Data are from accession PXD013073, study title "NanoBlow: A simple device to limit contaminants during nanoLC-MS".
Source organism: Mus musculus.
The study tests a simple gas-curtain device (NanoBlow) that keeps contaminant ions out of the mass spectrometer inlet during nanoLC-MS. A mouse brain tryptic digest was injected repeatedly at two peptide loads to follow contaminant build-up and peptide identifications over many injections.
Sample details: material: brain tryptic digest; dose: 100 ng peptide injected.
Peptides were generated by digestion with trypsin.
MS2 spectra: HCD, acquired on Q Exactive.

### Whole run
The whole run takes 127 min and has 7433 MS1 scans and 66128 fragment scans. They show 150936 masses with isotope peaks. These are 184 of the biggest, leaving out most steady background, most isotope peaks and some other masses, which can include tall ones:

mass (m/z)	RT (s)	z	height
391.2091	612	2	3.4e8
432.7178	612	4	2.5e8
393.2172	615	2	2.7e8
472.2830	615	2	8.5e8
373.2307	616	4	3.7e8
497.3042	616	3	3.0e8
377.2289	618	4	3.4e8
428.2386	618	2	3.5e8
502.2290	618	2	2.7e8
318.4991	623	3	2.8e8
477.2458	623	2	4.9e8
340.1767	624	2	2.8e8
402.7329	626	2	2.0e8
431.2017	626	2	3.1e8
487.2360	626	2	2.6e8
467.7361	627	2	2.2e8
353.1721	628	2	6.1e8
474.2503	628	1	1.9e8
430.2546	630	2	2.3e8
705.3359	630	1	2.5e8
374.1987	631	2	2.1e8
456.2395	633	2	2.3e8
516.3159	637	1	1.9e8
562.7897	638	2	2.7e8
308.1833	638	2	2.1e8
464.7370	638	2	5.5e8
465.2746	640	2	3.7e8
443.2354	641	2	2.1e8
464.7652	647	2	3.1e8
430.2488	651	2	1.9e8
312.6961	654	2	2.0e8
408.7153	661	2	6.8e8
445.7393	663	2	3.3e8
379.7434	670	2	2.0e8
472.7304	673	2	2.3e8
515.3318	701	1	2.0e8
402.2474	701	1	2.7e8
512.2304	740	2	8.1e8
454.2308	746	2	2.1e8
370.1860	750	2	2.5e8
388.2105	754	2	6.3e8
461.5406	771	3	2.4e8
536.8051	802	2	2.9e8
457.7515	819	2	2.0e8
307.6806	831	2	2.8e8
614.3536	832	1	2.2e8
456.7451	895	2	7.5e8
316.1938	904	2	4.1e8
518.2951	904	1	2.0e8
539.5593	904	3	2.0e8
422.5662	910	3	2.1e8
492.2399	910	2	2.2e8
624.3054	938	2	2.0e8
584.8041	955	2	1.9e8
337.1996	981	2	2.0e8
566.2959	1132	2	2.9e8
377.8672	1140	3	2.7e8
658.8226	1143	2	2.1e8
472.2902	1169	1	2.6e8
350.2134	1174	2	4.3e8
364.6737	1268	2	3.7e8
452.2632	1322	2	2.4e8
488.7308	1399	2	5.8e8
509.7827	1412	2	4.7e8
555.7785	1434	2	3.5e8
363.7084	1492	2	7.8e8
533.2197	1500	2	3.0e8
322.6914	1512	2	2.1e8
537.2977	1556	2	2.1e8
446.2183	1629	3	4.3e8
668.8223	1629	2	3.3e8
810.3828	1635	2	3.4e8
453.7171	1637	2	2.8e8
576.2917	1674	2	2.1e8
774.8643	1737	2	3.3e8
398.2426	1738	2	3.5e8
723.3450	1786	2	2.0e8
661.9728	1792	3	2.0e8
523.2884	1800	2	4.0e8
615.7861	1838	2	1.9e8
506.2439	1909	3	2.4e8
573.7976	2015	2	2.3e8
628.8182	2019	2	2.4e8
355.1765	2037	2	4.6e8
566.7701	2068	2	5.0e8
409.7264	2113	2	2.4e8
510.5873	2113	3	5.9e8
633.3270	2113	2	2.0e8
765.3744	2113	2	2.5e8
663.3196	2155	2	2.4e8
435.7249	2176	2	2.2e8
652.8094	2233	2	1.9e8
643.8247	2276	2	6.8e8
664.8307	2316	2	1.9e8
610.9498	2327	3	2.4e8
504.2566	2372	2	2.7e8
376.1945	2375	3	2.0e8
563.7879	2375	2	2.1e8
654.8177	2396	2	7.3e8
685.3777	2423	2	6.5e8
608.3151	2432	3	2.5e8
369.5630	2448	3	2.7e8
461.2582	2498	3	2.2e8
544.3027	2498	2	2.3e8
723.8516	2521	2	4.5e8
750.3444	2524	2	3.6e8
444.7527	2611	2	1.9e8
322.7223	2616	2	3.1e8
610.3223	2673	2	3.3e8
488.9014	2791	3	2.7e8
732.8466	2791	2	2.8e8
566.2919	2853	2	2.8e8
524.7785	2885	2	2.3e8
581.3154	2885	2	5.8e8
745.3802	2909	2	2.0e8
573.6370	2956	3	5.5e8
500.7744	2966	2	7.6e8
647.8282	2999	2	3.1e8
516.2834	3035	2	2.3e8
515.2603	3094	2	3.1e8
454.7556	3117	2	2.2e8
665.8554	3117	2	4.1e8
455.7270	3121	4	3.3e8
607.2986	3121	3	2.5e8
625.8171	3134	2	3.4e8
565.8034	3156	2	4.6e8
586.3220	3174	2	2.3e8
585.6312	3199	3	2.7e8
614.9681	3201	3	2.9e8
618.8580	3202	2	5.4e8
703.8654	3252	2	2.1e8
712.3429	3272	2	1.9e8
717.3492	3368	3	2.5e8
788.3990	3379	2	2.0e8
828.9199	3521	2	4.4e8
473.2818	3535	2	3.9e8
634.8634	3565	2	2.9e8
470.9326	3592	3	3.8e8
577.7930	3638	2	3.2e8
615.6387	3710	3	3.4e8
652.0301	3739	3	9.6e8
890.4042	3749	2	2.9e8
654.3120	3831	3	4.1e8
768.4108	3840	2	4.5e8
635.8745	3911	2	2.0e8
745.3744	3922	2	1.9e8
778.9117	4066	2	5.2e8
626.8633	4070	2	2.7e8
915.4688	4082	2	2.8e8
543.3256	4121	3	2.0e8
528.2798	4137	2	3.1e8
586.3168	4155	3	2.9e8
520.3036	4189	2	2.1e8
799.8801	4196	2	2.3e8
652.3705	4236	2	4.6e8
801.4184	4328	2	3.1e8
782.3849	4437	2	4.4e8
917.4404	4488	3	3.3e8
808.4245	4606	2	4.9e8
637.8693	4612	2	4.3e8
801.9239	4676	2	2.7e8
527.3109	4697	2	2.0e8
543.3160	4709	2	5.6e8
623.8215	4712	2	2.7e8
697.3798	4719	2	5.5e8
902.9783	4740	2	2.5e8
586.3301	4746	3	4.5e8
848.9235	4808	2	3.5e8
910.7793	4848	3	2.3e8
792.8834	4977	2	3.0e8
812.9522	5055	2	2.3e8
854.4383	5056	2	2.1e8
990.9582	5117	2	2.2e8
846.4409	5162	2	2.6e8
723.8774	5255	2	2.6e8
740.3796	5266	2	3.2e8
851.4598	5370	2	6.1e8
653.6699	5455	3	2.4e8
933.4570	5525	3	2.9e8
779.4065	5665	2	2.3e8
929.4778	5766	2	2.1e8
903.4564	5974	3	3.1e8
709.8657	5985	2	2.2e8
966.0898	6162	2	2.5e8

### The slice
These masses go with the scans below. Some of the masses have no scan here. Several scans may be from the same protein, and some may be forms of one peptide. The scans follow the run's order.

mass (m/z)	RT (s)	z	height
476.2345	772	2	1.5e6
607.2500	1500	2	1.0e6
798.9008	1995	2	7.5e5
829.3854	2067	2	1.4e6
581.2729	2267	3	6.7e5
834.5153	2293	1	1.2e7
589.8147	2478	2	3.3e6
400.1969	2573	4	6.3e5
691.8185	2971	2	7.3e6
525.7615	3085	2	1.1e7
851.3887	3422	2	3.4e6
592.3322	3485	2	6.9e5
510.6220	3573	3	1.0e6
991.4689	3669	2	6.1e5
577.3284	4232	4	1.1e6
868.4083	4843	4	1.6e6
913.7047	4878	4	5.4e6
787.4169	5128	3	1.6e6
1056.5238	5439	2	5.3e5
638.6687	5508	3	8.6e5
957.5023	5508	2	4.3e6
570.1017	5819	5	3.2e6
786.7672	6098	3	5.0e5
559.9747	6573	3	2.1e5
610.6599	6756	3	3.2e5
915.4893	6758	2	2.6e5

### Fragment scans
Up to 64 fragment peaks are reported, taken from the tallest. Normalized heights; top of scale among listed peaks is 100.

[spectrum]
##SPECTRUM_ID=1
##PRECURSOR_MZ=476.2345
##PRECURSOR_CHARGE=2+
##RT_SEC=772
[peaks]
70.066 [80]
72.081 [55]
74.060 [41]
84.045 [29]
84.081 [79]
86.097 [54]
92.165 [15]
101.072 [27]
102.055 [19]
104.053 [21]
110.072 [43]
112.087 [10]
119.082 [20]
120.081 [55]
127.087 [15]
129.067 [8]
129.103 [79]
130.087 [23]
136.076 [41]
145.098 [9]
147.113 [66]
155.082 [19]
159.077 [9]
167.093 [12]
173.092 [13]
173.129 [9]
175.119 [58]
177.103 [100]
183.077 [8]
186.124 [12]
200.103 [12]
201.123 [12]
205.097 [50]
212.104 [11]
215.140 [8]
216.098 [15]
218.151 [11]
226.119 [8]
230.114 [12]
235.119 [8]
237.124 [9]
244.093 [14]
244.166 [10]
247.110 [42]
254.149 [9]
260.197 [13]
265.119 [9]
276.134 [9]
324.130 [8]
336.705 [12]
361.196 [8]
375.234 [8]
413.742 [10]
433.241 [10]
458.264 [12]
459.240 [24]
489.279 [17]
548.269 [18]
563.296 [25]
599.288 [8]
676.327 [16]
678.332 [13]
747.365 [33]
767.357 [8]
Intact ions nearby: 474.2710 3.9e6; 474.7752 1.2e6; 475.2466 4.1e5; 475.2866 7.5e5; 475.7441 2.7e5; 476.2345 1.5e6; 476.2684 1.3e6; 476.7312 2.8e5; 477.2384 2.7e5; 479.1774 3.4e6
Candidate: GFAQDSQAK (confidence 0.99)
Peak labels: 147.113 y1, 218.151 y2, 433.241 y4, 548.269 y5, 676.327 y6, 747.365 y7, 205.097 b2, 276.134 b3, 129.103 y1-H2O, 130.087 y1-NH3, 201.123 y2-NH3, 177.103 a2, 84.045 Q-NH3 immonium, 84.081 K-NH3 immonium, 101.072 Q immonium, 120.081 F immonium

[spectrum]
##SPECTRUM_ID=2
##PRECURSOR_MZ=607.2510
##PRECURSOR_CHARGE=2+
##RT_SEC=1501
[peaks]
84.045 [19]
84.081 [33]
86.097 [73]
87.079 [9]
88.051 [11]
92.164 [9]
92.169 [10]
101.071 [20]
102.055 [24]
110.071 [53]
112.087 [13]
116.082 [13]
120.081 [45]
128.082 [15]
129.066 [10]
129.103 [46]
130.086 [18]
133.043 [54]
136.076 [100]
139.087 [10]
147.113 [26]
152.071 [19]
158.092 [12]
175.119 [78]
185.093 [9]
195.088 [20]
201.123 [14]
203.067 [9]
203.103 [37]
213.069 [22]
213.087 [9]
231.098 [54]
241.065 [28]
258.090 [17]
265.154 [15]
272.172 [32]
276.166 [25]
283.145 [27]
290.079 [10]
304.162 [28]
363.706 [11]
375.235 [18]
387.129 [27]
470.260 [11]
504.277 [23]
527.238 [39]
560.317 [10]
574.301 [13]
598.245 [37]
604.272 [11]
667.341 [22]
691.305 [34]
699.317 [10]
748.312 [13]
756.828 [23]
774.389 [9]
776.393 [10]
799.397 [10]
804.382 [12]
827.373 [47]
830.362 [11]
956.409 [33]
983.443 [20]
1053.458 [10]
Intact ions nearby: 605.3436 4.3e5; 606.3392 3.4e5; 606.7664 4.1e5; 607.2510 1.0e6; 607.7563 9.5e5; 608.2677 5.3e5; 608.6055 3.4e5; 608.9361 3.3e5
Candidate: C[Carbamidomethyl]PEC[Carbamidomethyl]YEVTR (confidence 0.99)
Peak labels: 175.119 y1, 276.166 y2, 375.235 y3, 504.277 y4, 667.341 y5, 827.373 y6, 956.409 y7, 1053.458 y8, 527.238 y8(2+), 258.090 b2, 387.129 b3, 158.092 y1-NH3, 133.043 a1, 598.245 precursor-H2O(2+), 84.045 E-H2O immonium, 102.055 E immonium, 112.087 R-NH3 immonium, 136.076 Y immonium

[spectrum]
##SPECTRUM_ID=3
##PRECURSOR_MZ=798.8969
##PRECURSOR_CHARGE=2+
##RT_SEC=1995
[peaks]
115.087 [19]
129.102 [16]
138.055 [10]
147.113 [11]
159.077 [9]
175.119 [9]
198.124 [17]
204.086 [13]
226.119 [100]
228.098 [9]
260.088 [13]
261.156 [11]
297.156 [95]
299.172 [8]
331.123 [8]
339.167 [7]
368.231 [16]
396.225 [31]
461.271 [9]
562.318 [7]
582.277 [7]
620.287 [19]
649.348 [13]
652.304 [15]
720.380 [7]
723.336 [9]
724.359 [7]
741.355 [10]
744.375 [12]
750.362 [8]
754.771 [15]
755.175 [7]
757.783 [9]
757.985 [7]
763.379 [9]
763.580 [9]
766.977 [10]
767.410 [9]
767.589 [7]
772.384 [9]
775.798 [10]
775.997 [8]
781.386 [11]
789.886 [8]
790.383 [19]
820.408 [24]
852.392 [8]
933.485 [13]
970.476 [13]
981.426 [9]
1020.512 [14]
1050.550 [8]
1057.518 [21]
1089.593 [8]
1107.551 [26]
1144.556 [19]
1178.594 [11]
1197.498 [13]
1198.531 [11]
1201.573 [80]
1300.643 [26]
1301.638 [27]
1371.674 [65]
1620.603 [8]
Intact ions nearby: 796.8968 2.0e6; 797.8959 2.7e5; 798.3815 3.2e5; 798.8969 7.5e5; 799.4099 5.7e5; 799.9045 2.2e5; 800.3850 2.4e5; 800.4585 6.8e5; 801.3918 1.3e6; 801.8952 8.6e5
Candidate: PQAVGSSSYASTSGGLK (confidence 0.99)
Peak labels: 147.113 y1, 461.271 y5, 562.318 y6, 649.348 y7, 720.380 y8, 970.476 y10, 1057.518 y11, 1144.556 y12, 1201.573 y13, 1300.643 y14, 1371.674 y15, 750.362 y16(2+), 226.119 b2, 297.156 b3, 396.225 b4, 129.102 y1-H2O, 741.355 y16-H2O(2+), 198.124 a2, 368.231 a4, 789.886 precursor-H2O(2+), 790.383 precursor-NH3(2+), 159.077 int AS, 299.172 int QAV, 1301.638 y14 13C

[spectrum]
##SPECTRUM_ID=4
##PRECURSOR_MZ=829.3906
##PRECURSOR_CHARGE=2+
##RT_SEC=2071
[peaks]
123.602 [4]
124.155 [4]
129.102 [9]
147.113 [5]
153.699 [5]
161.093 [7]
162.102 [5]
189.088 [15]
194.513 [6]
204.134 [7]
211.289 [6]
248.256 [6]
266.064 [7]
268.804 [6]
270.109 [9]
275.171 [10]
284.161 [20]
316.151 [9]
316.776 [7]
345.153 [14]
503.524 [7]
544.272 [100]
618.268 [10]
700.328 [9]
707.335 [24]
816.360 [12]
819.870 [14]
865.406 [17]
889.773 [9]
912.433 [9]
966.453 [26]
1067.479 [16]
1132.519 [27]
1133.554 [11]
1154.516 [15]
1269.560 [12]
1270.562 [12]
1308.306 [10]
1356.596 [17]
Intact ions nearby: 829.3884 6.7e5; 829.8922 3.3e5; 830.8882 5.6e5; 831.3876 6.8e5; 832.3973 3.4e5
Candidate: TSLSDSTTSAYPGDAGK (confidence 0.99)
Peak labels: 147.113 y1, 204.134 y2, 275.171 y3, 544.272 y6, 707.335 y7, 865.406 y9, 966.453 y10, 1269.560 y13, 1356.596 y14, 189.088 b2, 129.102 y1-H2O, 284.161 b3-H2O, 161.093 a2, 270.109 int PGD, 316.151 int LSD, 1270.562 y13 13C

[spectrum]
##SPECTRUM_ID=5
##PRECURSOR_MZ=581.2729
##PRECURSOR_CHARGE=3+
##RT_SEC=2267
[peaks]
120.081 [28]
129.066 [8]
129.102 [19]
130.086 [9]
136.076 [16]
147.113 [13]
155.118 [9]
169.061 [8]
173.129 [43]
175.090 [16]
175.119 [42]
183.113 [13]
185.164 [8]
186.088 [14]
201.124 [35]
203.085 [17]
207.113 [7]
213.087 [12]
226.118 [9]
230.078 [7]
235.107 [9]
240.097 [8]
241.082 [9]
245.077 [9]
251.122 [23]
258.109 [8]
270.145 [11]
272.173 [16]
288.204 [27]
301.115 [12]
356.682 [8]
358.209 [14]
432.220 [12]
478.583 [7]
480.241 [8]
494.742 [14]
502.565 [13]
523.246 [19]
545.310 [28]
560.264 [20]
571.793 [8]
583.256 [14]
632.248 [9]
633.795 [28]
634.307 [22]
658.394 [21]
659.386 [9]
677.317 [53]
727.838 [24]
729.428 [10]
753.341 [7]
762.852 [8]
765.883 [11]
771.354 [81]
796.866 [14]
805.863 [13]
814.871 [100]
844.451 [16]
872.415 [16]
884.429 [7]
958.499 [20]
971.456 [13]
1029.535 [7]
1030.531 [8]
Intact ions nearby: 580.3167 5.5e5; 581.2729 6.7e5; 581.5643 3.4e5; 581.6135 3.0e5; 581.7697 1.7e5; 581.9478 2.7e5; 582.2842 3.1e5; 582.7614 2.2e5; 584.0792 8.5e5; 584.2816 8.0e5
Candidate: LSSTSFMSEQSERPR (confidence 0.90)
Peak labels: 175.119 y1, 272.173 y2, 494.742 y8(2+), 560.264 y9(2+), 633.795 y10(2+), 677.317 y11(2+), 727.838 y12(2+), 771.354 y13(2+), 814.871 y14(2+), 201.124 b2, 884.429 y7-NH3, 971.456 y8-NH3, 805.863 y14-H2O(2+), 183.113 b2-H2O, 270.145 b3-H2O, 173.129 a2, 207.113 int SF-CO, 235.107 int SF, 240.097 int EQ-H2O, 258.109 int EQ, 120.081 F immonium
Likely co-fragmented peptide: MANDAILQER [z=2] - 203.085 b2, 432.220 y3, 729.428 y6, 844.451 y7, 958.499 y8, 1029.535 y9

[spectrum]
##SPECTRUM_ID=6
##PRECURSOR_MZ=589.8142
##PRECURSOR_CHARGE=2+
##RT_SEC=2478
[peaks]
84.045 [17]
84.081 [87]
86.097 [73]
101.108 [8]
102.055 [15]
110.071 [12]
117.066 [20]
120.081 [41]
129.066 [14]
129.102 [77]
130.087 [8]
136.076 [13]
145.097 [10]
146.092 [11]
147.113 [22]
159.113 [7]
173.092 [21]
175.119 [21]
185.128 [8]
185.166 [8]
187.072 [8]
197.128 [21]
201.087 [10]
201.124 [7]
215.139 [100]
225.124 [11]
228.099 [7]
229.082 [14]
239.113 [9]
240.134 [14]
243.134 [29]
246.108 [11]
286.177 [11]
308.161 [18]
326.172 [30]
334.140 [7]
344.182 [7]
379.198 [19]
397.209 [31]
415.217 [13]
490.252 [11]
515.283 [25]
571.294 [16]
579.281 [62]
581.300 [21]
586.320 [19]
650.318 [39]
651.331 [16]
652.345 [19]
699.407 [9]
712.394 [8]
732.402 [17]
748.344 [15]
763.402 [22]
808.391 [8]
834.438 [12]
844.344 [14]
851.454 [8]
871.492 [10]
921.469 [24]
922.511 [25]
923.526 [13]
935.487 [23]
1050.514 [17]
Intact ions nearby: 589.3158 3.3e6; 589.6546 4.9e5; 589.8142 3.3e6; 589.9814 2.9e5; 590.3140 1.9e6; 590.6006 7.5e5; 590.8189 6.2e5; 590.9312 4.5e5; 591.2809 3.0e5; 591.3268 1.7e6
Candidate: EITALAPSTM[Oxidation]K isolated at M+1 (confidence 0.90); or KELEEDFIR (confidence 0.05)
Another sequence also explains some of the peaks.
Peak labels for the leading candidate: 147.113 y1, 579.281 y5, 650.318 y6, 763.402 y7, 834.438 y8, 935.487 y9, 243.134 b2, 344.182 b3, 415.217 b4, 129.102 y1-H2O, 130.087 y1-NH3, 515.283 y5-CH4SO, 586.320 y6-CH4SO, 699.407 y7-CH4SO, 871.492 y9-CH4SO, 225.124 b2-H2O, 326.172 b3-H2O, 397.209 b4-H2O, 102.055 a1, 215.139 a2, 286.177 int ITA, 84.045 E-H2O immonium, 84.081 K-NH3 immonium, 86.097 L/I immonium, 101.108 K immonium

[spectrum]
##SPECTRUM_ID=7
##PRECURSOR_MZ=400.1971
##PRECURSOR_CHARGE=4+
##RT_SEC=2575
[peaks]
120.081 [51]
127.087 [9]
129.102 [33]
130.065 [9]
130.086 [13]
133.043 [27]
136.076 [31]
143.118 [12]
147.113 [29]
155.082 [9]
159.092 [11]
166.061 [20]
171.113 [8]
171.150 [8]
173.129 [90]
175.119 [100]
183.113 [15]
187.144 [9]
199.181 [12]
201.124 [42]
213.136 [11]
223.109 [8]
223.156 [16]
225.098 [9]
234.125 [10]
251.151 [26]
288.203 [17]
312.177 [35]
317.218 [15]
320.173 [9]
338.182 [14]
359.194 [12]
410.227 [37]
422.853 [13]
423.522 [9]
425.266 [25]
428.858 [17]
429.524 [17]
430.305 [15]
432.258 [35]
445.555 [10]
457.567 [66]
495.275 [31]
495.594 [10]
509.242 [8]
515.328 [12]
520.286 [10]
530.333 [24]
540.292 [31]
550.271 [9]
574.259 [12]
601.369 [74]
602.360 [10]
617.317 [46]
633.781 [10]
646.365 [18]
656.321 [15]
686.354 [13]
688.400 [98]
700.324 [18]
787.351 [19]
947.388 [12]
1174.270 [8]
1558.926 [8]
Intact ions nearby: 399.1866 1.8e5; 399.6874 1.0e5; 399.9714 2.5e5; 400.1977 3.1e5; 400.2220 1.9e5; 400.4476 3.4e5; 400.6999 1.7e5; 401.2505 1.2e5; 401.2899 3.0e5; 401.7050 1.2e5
Candidate: LSLHSLC[Carbamidomethyl]SC[Carbamidomethyl]DIHR (confidence 0.99)
Peak labels: 175.119 y1, 312.177 y2, 425.266 y3, 213.136 y3(2+), 540.292 y4, 700.324 y5, 787.351 y6, 947.388 y7, 574.259 y9(2+), 428.858 y10(3+), 201.124 b2, 633.781 y10-H2O(2+), 183.113 b2-H2O, 520.286 b5-H2O, 173.129 a2, 320.173 int SLH-H2O, 338.182 int SLH, 133.043 C(cam) immonium

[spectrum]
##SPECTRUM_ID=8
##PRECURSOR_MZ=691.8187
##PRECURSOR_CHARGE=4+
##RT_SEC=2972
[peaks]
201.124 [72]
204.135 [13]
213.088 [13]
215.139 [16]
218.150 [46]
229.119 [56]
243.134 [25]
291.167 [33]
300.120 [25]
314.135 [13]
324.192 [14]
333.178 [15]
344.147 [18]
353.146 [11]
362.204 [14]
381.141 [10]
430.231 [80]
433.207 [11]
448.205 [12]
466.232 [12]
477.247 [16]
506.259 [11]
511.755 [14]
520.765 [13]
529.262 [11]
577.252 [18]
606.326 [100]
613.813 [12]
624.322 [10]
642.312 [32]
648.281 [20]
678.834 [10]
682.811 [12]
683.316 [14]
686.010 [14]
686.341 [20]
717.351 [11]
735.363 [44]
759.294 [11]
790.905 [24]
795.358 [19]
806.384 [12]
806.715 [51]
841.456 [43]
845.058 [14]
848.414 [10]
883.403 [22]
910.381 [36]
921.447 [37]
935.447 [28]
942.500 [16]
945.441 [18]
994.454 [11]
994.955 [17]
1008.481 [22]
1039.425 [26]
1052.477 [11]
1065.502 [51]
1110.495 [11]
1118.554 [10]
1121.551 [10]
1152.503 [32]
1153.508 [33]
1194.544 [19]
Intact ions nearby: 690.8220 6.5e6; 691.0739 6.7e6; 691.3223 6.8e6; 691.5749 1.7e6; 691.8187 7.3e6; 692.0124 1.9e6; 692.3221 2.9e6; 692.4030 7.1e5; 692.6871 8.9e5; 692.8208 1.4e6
Candidate: none found

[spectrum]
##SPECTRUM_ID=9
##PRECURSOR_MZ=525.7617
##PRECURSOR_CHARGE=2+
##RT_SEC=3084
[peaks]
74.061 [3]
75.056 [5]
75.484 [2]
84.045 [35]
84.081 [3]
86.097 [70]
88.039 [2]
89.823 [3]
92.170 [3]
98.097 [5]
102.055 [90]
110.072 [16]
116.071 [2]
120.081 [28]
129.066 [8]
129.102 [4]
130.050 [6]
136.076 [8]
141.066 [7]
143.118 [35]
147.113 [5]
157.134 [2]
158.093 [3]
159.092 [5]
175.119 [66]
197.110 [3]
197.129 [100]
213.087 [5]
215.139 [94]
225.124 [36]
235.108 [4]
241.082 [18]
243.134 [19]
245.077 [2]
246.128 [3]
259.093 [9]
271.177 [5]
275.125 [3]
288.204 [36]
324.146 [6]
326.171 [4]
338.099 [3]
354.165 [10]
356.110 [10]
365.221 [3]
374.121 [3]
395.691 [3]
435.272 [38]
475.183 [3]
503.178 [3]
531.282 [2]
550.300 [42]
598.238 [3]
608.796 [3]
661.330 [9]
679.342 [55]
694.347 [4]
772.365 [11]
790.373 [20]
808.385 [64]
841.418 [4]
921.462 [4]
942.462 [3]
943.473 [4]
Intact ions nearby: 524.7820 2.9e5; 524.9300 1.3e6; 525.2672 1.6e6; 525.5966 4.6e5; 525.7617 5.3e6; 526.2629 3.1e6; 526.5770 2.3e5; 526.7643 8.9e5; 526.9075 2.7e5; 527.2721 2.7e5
Candidate: ELEEDFIR (confidence 0.99)
Peak labels: 175.119 y1, 288.204 y2, 435.272 y3, 550.300 y4, 679.342 y5, 808.385 y6, 921.462 y7, 243.134 b2, 158.093 y1-NH3, 271.177 y2-NH3, 661.330 y5-H2O, 790.373 y6-H2O, 395.691 y6-H2O(2+), 225.124 b2-H2O, 354.165 b3-H2O, 598.238 b5-H2O, 102.055 a1, 215.139 a2, 241.082 int EE-H2O, 245.077 int ED, 259.093 int EE, 356.110 int EED-H2O, 374.121 int EED, 84.045 E-H2O immonium, 86.097 L/I immonium, 88.039 D immonium, 120.081 F immonium

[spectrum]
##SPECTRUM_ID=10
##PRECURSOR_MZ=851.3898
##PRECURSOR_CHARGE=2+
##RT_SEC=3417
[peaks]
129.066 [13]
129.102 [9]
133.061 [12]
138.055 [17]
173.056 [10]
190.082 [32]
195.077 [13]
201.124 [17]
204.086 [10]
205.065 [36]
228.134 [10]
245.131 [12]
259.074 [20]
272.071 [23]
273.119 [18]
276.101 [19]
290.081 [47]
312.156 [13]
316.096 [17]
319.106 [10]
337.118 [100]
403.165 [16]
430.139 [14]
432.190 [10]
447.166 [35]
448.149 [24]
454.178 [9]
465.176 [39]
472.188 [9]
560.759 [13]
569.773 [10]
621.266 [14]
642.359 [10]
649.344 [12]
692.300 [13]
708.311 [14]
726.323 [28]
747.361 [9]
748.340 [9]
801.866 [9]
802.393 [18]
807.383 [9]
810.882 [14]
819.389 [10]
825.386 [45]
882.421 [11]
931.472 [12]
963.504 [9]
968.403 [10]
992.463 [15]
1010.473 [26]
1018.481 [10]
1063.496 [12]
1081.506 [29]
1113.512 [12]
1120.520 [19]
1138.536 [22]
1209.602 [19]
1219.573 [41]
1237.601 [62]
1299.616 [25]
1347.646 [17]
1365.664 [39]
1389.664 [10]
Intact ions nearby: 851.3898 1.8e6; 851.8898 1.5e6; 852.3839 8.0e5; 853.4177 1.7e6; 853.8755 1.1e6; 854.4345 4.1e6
Candidate: EC[Carbamidomethyl]ISVHVGQAGVQM[Oxidation]GN (confidence 0.99)
Peak labels: 133.061 y1, 190.082 y2, 337.118 y3, 465.176 y4, 621.266 y6, 692.300 y7, 1113.512 y11, 1299.616 y13, 290.081 b2, 403.165 b3, 726.323 b6, 825.386 b7, 882.421 b8, 1010.473 b9, 1081.506 b10, 1138.536 b11, 569.773 b11(2+), 1237.601 b12, 1365.664 b13, 173.056 y2-NH3, 273.119 y3-CH4SO, 319.106 y3-H2O, 447.166 y4-H2O, 448.149 y4-NH3, 272.071 b2-H2O, 472.188 b4-H2O, 708.311 b6-H2O, 807.383 b7-H2O, 992.463 b9-H2O, 1063.496 b10-H2O, 1120.520 b11-H2O, 560.759 b11-H2O(2+), 1347.646 b13-H2O, 748.340 b14-NH3(2+), 1209.602 a12, 819.389 precursor-CH4SO(2+), 129.066 int AG, 201.124 int IS, 205.065 int M[Oxidation]G, 228.134 int VQ, 276.101 int QM[Oxidation], 432.190 int GVQM[Oxidation]

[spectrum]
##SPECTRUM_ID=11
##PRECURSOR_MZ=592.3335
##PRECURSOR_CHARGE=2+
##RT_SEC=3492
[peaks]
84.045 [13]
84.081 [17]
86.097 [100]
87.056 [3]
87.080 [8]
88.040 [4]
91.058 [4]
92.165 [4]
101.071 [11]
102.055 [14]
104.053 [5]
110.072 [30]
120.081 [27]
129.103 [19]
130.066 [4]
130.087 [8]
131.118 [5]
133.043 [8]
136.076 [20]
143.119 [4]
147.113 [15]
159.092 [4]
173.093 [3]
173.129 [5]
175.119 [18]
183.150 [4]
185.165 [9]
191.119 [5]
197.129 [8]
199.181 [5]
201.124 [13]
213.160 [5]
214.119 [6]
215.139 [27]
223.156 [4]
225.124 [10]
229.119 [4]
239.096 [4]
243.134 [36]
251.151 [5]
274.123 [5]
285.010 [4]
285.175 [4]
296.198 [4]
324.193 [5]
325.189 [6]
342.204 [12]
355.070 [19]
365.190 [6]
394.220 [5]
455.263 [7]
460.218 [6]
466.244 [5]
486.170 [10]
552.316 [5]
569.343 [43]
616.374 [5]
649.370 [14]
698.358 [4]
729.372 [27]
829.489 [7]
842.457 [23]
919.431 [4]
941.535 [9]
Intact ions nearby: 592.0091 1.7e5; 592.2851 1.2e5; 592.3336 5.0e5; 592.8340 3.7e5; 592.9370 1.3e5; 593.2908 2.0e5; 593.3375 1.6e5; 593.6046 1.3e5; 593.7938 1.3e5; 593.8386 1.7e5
Candidate: ELVIC[Carbamidomethyl]PPVTR (confidence 0.99)
Peak labels: 175.119 y1, 569.343 y5, 285.175 y5(2+), 729.372 y6, 365.190 y6(2+), 842.457 y7, 941.535 y8, 243.134 b2, 342.204 b3, 455.263 y4-NH3, 552.316 y5-NH3, 225.124 b2-H2O, 324.193 b3-H2O, 102.055 a1, 215.139 a2, 173.129 int VT-CO, 185.165 int LV-CO, 197.129 int PV, 201.124 int VT, 213.160 int LV, 274.123 int IC[Carbamidomethyl], 84.045 E-H2O immonium, 86.097 L/I immonium, 133.043 C(cam) immonium

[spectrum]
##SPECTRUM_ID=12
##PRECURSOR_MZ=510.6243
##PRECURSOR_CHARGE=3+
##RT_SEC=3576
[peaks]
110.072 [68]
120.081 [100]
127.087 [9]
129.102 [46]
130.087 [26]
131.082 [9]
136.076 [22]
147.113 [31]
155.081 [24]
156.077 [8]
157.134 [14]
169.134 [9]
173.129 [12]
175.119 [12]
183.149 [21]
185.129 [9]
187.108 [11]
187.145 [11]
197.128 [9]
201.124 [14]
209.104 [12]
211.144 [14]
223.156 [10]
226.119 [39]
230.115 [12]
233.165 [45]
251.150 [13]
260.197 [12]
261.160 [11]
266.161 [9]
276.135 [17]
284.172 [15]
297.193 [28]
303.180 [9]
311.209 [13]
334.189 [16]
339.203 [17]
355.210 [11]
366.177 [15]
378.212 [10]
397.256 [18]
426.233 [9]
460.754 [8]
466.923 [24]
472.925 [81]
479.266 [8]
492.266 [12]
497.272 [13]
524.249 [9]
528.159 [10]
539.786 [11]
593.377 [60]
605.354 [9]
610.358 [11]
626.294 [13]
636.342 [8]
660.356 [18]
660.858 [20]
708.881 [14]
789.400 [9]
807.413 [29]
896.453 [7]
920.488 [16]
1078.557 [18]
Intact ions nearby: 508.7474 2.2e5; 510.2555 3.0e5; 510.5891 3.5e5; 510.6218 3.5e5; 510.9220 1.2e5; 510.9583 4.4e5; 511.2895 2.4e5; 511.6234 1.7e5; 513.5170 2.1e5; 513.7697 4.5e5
Candidate: LPGALSALSDLHAHK (confidence 0.99)
Peak labels: 147.113 y1, 284.172 y2, 355.210 y3, 492.266 y4, 605.354 y5, 303.180 y5(2+), 807.413 y7, 920.488 y8, 460.754 y8(2+), 1078.557 y10, 539.786 y10(2+), 660.356 y13(2+), 708.881 y14(2+), 472.925 y14(3+), 211.144 b2, 339.203 b4, 610.358 b7, 129.102 y1-H2O, 130.087 y1-NH3, 266.161 y2-H2O, 789.400 y7-H2O, 183.149 a2, 311.209 a4, 226.119 int PGA, 366.177 int DLH, 426.233 int PGALS, 497.272 int PGALSA, 110.072 H immonium, 660.858 y13(2+) 13C

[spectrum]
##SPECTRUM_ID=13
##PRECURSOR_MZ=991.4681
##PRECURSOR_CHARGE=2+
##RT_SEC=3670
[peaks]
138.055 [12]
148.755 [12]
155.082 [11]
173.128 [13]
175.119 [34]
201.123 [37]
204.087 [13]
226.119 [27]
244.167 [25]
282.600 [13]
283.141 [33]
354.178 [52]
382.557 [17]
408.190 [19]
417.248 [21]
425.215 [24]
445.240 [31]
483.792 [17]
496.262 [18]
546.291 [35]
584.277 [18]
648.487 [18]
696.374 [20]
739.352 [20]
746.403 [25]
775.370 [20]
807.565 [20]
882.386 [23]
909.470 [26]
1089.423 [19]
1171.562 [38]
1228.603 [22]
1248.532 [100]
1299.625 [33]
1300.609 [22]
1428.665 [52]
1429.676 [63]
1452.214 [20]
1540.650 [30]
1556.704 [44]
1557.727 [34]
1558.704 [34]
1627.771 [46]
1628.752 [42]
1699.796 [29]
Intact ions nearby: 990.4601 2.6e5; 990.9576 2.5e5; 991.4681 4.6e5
Candidate: GPQAAQ[Deamidated]EQDFYTVELER (confidence 0.75); or GPQAAQEQDFYTVELER isolated at M+1 (confidence 0.25)
The 1 Da shift has two readings: isotope or deamidation.
Peak labels for the leading candidate: 175.119 y1, 417.248 y3, 546.291 y4, 746.403 y6, 909.470 y7, 1171.562 y9, 1299.625 y10, 1428.665 y11, 1557.727 y12, 1628.752 y13, 1699.796 y14, 155.082 b2, 283.141 b3, 354.178 b4, 425.215 b5, 408.190 b5-NH3, 173.128 int TV-CO, 201.123 int TV, 226.119 int PQ, 1429.676 y11 13C

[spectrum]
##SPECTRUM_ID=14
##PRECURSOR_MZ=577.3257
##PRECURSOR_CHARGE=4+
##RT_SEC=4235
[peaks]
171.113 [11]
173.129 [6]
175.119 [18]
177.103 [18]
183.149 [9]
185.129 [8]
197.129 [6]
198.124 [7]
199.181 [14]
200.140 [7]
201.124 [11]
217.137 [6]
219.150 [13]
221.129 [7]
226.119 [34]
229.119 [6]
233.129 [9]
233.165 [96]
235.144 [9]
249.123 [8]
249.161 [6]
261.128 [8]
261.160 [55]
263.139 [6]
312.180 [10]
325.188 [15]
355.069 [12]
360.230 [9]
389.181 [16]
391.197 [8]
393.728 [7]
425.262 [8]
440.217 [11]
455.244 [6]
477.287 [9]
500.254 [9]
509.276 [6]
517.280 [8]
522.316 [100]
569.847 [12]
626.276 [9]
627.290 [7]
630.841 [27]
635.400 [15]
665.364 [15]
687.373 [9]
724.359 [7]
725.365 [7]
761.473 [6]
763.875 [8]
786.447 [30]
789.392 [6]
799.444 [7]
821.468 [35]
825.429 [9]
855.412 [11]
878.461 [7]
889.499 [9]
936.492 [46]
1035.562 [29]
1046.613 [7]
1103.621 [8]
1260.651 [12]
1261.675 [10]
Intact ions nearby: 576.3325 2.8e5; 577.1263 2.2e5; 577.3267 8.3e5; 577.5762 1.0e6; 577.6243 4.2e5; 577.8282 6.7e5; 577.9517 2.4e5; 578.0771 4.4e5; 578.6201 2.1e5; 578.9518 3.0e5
Candidate: LFVAVKPYQPQVDGEIPLHR (confidence 0.99)
Peak labels: 175.119 y1, 312.180 y2, 425.262 y3, 522.316 y4, 635.400 y5, 821.468 y7, 936.492 y8, 1035.562 y9, 630.841 y11(2+), 261.160 b2, 360.230 b3, 1046.613 b9, 509.276 y9-H2O(2+), 233.165 a2, 171.113 int VA, 198.124 int QP-CO, 226.119 int QP, 325.188 int PQV, 389.181 int PYQ, 440.217 int PQVD, 517.280 int KPYQ, 626.276 int PQVDGE

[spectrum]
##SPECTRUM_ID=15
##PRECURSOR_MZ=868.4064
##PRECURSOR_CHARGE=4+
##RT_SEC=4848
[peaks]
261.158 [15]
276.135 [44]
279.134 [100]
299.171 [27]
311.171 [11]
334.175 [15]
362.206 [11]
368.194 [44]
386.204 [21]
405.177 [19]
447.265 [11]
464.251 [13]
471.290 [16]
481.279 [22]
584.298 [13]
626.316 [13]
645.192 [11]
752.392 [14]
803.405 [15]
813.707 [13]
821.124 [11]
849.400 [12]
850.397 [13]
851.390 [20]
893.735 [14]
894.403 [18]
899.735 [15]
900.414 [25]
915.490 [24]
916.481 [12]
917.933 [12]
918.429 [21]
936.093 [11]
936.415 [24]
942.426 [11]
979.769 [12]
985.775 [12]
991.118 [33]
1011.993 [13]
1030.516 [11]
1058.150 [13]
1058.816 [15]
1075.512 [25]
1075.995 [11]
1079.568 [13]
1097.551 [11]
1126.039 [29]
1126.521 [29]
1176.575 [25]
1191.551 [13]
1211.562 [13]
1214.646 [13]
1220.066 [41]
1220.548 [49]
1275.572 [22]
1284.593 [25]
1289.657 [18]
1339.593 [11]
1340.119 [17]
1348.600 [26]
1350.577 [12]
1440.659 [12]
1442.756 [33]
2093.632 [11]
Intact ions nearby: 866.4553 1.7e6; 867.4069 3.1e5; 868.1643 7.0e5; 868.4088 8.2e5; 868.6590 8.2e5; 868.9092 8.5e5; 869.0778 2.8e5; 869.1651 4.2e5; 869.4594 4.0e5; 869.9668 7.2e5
Candidate: GLQSIFQEQGMTESVHTWQDHGYLATYTNK isolated at M+1 (confidence 0.50); or GLQSIFQ[Deamidated]EQGMTESVHTWQDHGYLATYTNK (confidence 0.15); or GLQSIFQEQ[Deamidated]GMTESVHTWQDHGYLATYTNK (confidence 0.10)
Peak labels for the leading candidate: 261.158 y2, 362.206 y3, 626.316 y5, 1030.516 y9, 584.298 y10(2+), 849.400 y14(2+), 917.933 y15(2+), 1075.512 y18(2+), 1126.039 y19(2+), 1191.551 y20(2+), 1220.066 y21(2+), 813.707 y21(3+), 1348.600 y23(2+), 991.118 y25(3+), 299.171 b3, 386.204 b4, 1220.548 b21(2+), 1275.572 y22-NH3(2+), 1339.593 y23-H2O(2+), 1340.119 y23-NH3(2+), 368.194 b4-H2O, 481.279 b5-H2O, 1211.562 b21-H2O(2+), 334.175 int GYL, 405.177 int FQE, 918.429 y15(2+) 13C

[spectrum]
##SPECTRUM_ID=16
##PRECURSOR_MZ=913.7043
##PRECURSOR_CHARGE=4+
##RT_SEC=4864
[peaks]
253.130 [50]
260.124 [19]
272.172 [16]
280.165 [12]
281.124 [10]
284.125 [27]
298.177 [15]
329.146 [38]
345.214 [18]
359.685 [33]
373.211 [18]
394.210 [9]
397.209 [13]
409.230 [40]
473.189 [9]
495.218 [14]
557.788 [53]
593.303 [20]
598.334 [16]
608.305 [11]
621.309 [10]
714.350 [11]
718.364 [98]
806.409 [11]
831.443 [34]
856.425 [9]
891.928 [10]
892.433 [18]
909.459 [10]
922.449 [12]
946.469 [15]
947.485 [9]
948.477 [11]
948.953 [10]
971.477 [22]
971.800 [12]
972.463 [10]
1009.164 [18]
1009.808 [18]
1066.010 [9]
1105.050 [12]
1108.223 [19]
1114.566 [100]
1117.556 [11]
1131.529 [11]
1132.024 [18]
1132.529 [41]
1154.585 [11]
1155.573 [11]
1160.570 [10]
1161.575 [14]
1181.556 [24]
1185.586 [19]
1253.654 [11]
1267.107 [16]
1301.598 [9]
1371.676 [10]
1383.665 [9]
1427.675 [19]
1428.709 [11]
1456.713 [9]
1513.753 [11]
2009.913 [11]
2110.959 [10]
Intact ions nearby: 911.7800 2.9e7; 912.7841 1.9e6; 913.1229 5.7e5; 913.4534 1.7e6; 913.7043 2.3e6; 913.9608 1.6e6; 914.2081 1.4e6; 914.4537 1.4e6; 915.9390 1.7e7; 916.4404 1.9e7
Candidate: DVNPSILFSSQQEHQDTLALGGQAPADLPPDHPR isolated at M+1 (confidence 0.60); or DVNPSILFSSQQEHQ[Deamidated]DTLALGGQAPADLPPDHPR (confidence 0.10); or DVNPSILFSSQ[Deamidated]QEHQDTLALGGQAPADLPPDHPR (confidence 0.05); or DVNPSILFSSQQ[Deamidated]EHQDTLALGGQAPADLPPDHPR (confidence 0.05)
Peak labels for the leading candidate: 272.172 y2, 409.230 y3, 621.309 y5, 718.364 y6, 359.685 y6(2+), 831.443 y7, 946.469 y8, 1114.566 y10, 557.788 y10(2+), 1185.586 y11, 593.303 y11(2+), 1427.675 y14, 714.350 y14(2+), 806.409 y16(2+), 922.449 y26(3+), 1456.713 y27(2+), 971.477 y27(3+), 1009.164 y28(3+), 1108.223 y31(3+), 329.146 b3, 495.218 b5-H2O, 608.305 b6-H2O, 1132.529 b21-NH3(2+), 1160.570 b22-H2O(2+), 280.165 int PSI-H2O, 284.125 int PAD, 298.177 int PSI, 397.209 int PADL

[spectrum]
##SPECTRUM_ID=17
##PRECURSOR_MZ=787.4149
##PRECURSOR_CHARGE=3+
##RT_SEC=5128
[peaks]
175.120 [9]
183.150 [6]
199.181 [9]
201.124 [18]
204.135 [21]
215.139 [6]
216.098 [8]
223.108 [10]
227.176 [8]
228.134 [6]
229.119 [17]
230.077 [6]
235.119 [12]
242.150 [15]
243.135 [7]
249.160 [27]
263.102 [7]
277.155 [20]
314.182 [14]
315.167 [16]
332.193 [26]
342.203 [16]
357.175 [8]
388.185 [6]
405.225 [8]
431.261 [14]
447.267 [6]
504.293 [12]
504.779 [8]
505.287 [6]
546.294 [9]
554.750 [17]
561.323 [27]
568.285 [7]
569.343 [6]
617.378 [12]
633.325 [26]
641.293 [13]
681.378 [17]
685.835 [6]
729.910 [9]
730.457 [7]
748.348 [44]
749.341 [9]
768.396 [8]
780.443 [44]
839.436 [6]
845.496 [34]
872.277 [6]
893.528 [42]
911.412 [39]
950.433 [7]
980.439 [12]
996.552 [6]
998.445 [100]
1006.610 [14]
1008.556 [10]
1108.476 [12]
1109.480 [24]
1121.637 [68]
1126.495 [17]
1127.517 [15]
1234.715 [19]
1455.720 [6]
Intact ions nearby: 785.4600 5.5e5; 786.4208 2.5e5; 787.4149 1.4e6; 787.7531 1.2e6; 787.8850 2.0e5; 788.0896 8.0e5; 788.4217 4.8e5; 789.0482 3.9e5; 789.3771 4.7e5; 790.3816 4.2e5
Candidate: IYPHGLVLLDLQSYDSDVQGK (confidence 0.99)
Peak labels: 204.135 y2, 332.193 y3, 431.261 y4, 546.294 y5, 633.325 y6, 748.348 y7, 911.412 y8, 998.445 y9, 1126.495 y10, 277.155 b2, 568.285 b5, 681.378 b6, 780.443 b7, 893.528 b8, 447.267 b8(2+), 1006.610 b9, 1121.637 b10, 561.323 b10(2+), 1234.715 b11, 314.182 y3-H2O, 315.167 y3-NH3, 980.439 y9-H2O, 1109.480 y10-NH3, 554.750 y10-H2O(2+), 249.160 a2, 199.181 int LL-CO, 201.124 int LD-CO, 216.098 int QS, 227.176 int LL, 228.134 int VQ, 229.119 int LD, 235.119 int PH, 242.150 int LQ, 342.203 int LLD, 357.175 int DLQ, 405.225 int PHGL, 504.293 int PHGLV, 617.378 int PHGLVL

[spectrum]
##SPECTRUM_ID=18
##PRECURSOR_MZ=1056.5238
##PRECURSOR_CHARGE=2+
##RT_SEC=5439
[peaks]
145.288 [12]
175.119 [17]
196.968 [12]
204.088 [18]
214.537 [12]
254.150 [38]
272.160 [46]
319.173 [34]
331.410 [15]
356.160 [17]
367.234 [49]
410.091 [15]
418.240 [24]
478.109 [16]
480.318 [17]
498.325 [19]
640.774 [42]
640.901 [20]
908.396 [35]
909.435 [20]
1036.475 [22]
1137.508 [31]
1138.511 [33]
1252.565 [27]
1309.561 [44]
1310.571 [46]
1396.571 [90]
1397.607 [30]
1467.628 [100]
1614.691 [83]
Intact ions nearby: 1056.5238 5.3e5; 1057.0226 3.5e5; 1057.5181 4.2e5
Candidate: GLTLLFASGDTGAGC[Carbamidomethyl]WSVSGR (confidence 0.99)
Peak labels: 175.119 y1, 319.173 y3, 418.240 y4, 908.396 y8, 1036.475 y10, 1137.508 y11, 1309.561 y13, 1396.571 y14, 1467.628 y15, 1614.691 y16, 272.160 b3, 498.325 b5, 254.150 b3-H2O, 367.234 b4-H2O, 480.318 b5-H2O, 1138.511 y11 13C, 1310.571 y13 13C

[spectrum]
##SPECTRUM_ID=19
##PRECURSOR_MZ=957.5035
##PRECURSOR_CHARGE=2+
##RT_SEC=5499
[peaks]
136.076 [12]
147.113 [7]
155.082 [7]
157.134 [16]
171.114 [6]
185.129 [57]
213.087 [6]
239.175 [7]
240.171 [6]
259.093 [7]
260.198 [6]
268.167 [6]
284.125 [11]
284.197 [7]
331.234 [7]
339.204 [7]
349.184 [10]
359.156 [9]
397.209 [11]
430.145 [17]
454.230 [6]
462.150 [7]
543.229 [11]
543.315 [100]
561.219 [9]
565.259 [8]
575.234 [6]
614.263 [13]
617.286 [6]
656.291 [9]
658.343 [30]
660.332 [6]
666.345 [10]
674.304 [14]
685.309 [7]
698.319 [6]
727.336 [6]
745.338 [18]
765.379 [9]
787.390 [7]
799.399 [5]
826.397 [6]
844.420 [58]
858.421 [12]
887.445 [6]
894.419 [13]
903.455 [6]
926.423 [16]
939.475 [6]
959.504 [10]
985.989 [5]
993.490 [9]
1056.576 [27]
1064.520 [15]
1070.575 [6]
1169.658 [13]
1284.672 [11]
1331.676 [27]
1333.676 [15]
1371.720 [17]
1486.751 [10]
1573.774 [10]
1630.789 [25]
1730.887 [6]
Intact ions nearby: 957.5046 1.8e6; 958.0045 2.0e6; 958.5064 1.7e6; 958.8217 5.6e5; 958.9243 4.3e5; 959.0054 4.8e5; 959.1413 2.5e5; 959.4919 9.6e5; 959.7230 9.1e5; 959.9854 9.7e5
Candidate: IAVGSDSDLVIWDPDALK (confidence 0.99)
Peak labels: 147.113 y1, 260.198 y2, 331.234 y3, 543.315 y5, 658.343 y6, 844.420 y7, 1056.576 y9, 1169.658 y10, 1371.720 y12, 1486.751 y13, 1573.774 y14, 787.390 y14(2+), 1630.789 y15, 185.129 b2, 284.197 b3, 745.338 b8, 858.421 b9, 1070.575 b11, 939.475 b10-H2O, 157.134 a2, 171.114 int AV, 213.087 int DP, 284.125 int PDA, 359.156 int VGSD, 397.209 int PDAL

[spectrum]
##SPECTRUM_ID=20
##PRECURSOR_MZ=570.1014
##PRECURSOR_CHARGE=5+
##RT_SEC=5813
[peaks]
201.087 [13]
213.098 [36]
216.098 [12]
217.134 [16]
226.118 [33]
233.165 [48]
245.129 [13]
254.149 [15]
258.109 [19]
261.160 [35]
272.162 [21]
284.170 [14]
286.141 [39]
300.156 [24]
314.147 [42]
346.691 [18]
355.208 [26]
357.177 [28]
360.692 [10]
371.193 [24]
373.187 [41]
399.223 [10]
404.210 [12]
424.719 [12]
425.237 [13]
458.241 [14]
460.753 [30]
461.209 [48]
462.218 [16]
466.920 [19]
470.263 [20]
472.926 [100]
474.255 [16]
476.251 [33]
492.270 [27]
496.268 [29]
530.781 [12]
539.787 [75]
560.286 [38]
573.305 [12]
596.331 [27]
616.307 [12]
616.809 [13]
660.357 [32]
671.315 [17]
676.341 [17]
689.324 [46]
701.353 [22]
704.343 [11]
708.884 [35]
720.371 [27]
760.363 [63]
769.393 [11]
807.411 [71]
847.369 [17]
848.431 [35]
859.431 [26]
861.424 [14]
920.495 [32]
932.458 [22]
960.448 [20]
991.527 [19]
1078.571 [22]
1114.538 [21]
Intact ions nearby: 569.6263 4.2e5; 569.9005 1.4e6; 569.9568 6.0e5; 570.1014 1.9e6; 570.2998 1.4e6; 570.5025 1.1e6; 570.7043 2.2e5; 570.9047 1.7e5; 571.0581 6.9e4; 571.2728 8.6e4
Against scan 12, the neutral mass is about 1316.62 Da heavier. Recurring here: that scan's y7, y8, y8(2+), y10, y10(2+), y13(2+), y14(2+) and y14(3+).
Candidate: VADALAN[Ammonia-loss]AAGHLDDLPGALSALSDLHAHK (confidence 0.65)
Peak labels: 284.170 y2, 355.208 y3, 492.270 y4, 720.371 y6, 360.692 y6(2+), 807.411 y7, 404.210 y7(2+), 920.495 y8, 460.753 y8(2+), 991.527 y9, 496.268 y9(2+), 1078.571 y10, 539.787 y10(2+), 596.331 y11(2+), 660.357 y13(2+), 708.884 y14(2+), 472.926 y14(3+), 769.393 y23(3+), 286.141 b3, 357.177 b4, 470.263 b5, 474.255 y4-H2O, 530.781 y10-H2O(2+), 226.118 int PGA, 254.149 int ALS-H2O, 258.109 int ADA, 272.162 int ALS, 300.156 int DAL, 371.193 int ADAL

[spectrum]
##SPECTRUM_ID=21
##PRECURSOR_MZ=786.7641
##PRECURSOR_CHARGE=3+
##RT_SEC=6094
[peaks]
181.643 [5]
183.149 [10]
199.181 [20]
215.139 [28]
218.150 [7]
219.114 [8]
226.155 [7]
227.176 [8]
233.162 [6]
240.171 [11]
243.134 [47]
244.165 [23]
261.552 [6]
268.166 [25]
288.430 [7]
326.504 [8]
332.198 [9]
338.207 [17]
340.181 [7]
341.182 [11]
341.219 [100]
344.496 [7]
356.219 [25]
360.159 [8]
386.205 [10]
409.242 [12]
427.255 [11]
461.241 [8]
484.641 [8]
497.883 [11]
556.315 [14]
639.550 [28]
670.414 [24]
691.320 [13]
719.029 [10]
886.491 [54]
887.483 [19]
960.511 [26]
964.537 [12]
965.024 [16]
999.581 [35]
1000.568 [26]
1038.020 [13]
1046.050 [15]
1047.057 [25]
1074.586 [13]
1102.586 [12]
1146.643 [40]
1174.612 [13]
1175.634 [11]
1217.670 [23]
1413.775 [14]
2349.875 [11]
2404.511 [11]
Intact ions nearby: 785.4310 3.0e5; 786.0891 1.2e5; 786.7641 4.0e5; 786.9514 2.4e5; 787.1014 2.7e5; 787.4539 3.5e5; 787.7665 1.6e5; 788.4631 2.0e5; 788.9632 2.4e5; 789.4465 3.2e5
Candidate: GPLYSNVLTPDKIPDFFIPPK (confidence 0.90)
Peak labels: 244.165 y2, 341.219 y3, 960.511 y8, 1413.775 y12, 964.537 y17(2+), 1046.050 y18(2+), 1102.586 y19(2+), 268.166 b3, 226.155 y2-H2O, 240.171 a3, 341.182 int PDK, 461.241 int PLYS
Likely co-fragmented peptide: ELLAFLSEPEILAK [z=2] - 218.150 y2, 243.134 b2, 356.219 b3, 427.255 b4, 670.414 y6, 886.491 y8, 1146.643 y10, 1217.670 y11

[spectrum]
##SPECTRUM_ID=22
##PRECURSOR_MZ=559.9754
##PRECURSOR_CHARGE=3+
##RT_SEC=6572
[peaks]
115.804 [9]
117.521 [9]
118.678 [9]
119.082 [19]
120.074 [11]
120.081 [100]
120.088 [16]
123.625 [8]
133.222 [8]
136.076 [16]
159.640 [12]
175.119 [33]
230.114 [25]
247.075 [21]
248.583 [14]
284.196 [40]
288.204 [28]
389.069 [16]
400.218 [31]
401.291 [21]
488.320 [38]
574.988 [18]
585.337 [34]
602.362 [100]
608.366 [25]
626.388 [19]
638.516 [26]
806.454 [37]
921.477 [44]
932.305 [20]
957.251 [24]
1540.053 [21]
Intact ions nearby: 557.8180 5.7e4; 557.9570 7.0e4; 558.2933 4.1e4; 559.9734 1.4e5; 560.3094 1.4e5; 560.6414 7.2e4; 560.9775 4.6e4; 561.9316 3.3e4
Candidate: TQLGLLMDGFNSLLR (confidence 0.99)
Peak labels: 175.119 y1, 288.204 y2, 401.291 y3, 488.320 y4, 602.362 y5, 806.454 y7, 921.477 y8, 230.114 b2, 400.218 b4, 626.388 b6, 585.337 y5-NH3, 247.075 int MD, 284.196 int LGL, 120.081 F immonium

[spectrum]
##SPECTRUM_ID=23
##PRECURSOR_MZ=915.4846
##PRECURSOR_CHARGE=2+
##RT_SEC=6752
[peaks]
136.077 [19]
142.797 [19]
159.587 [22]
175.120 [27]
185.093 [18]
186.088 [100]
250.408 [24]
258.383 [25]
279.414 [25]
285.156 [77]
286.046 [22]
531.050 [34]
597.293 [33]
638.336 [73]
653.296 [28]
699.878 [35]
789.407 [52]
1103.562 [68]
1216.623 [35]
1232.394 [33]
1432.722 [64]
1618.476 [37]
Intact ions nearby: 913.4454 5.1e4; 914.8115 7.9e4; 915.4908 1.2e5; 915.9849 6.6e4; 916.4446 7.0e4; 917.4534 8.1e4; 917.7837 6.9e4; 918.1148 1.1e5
Candidate: ANVISELNSILQQMNR (confidence 0.90)
Peak labels: 175.120 y1, 789.407 y6, 1103.562 y9, 1432.722 y12, 186.088 b2, 285.156 b3, 597.293 b6-NH3

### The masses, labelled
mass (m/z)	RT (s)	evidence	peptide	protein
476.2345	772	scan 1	GFAQDSQAK	C2cd4c
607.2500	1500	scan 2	C[Carbamidomethyl]PEC[Carbamidomethyl]YEVTR	Dlg3
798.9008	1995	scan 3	PQAVGSSSYASTSGGLK	Abraxas2
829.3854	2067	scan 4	TSLSDSTTSAYPGDAGK	Rab3gap1
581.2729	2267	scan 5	LSSTSFMSEQSERPR	Rims1
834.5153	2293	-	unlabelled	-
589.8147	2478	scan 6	EITALAPSTM[Oxidation]K isolated at M+1	Actg1 (or a close relative)
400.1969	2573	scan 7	LSLHSLC[Carbamidomethyl]SC[Carbamidomethyl]DIHR	Cpne6
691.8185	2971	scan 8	unlabelled	-
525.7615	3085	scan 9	ELEEDFIR	Cotl1
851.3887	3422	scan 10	EC[Carbamidomethyl]ISVHVGQAGVQM[Oxidation]GN	Tuba4a
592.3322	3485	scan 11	ELVIC[Carbamidomethyl]PPVTR	Wdr7
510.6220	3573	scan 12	LPGALSALSDLHAHK	Hba (or a close relative)
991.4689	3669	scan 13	GPQAAQ[Deamidated]EQDFYTVELER (uncertain)	Magi1
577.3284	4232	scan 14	LFVAVKPYQPQVDGEIPLHR	Shank2
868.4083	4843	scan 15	GLQSIFQEQGMTESVHTWQDHGYLATYTNK isolated at M+1 (uncertain)	Sms, if the peptide is right
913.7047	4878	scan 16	DVNPSILFSSQQEHQDTLALGGQAPADLPPDHPR isolated at M+1 (modification uncertain)	Dnajc6
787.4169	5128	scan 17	IYPHGLVLLDLQSYDSDVQGK	Sms
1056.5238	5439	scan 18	GLTLLFASGDTGAGC[Carbamidomethyl]WSVSGR	Tpp1
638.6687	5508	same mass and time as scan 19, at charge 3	IAVGSDSDLVIWDPDALK	Dpysl3
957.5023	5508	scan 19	IAVGSDSDLVIWDPDALK	Dpysl3
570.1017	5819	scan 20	VADALAN[Ammonia-loss]AAGHLDDLPGALSALSDLHAHK (uncertain)	a variant or close relative of Hba, if the peptide is right
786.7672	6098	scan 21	GPLYSNVLTPDKIPDFFIPPK	C2cd4c
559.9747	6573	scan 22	TQLGLLMDGFNSLLR	Sacm1l
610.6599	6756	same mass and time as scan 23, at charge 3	ANVISELNSILQQMNR	Shank2
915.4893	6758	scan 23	ANVISELNSILQQMNR	Shank2

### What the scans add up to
- Scans 1 and 21: 2 peptides of C2 calcium-dependent domain-containing protein 4C (C2cd4c, Q5HZI2). These scans cover residues 32-52 and 238-246 of its 419 residues.
- Scans 14 and 23: 2 peptides of SH3 and multiple ankyrin repeat domains protein 2 (Shank2, Q80Z38). These scans cover residues 151-170 and 1246-1261 of its 1476 residues.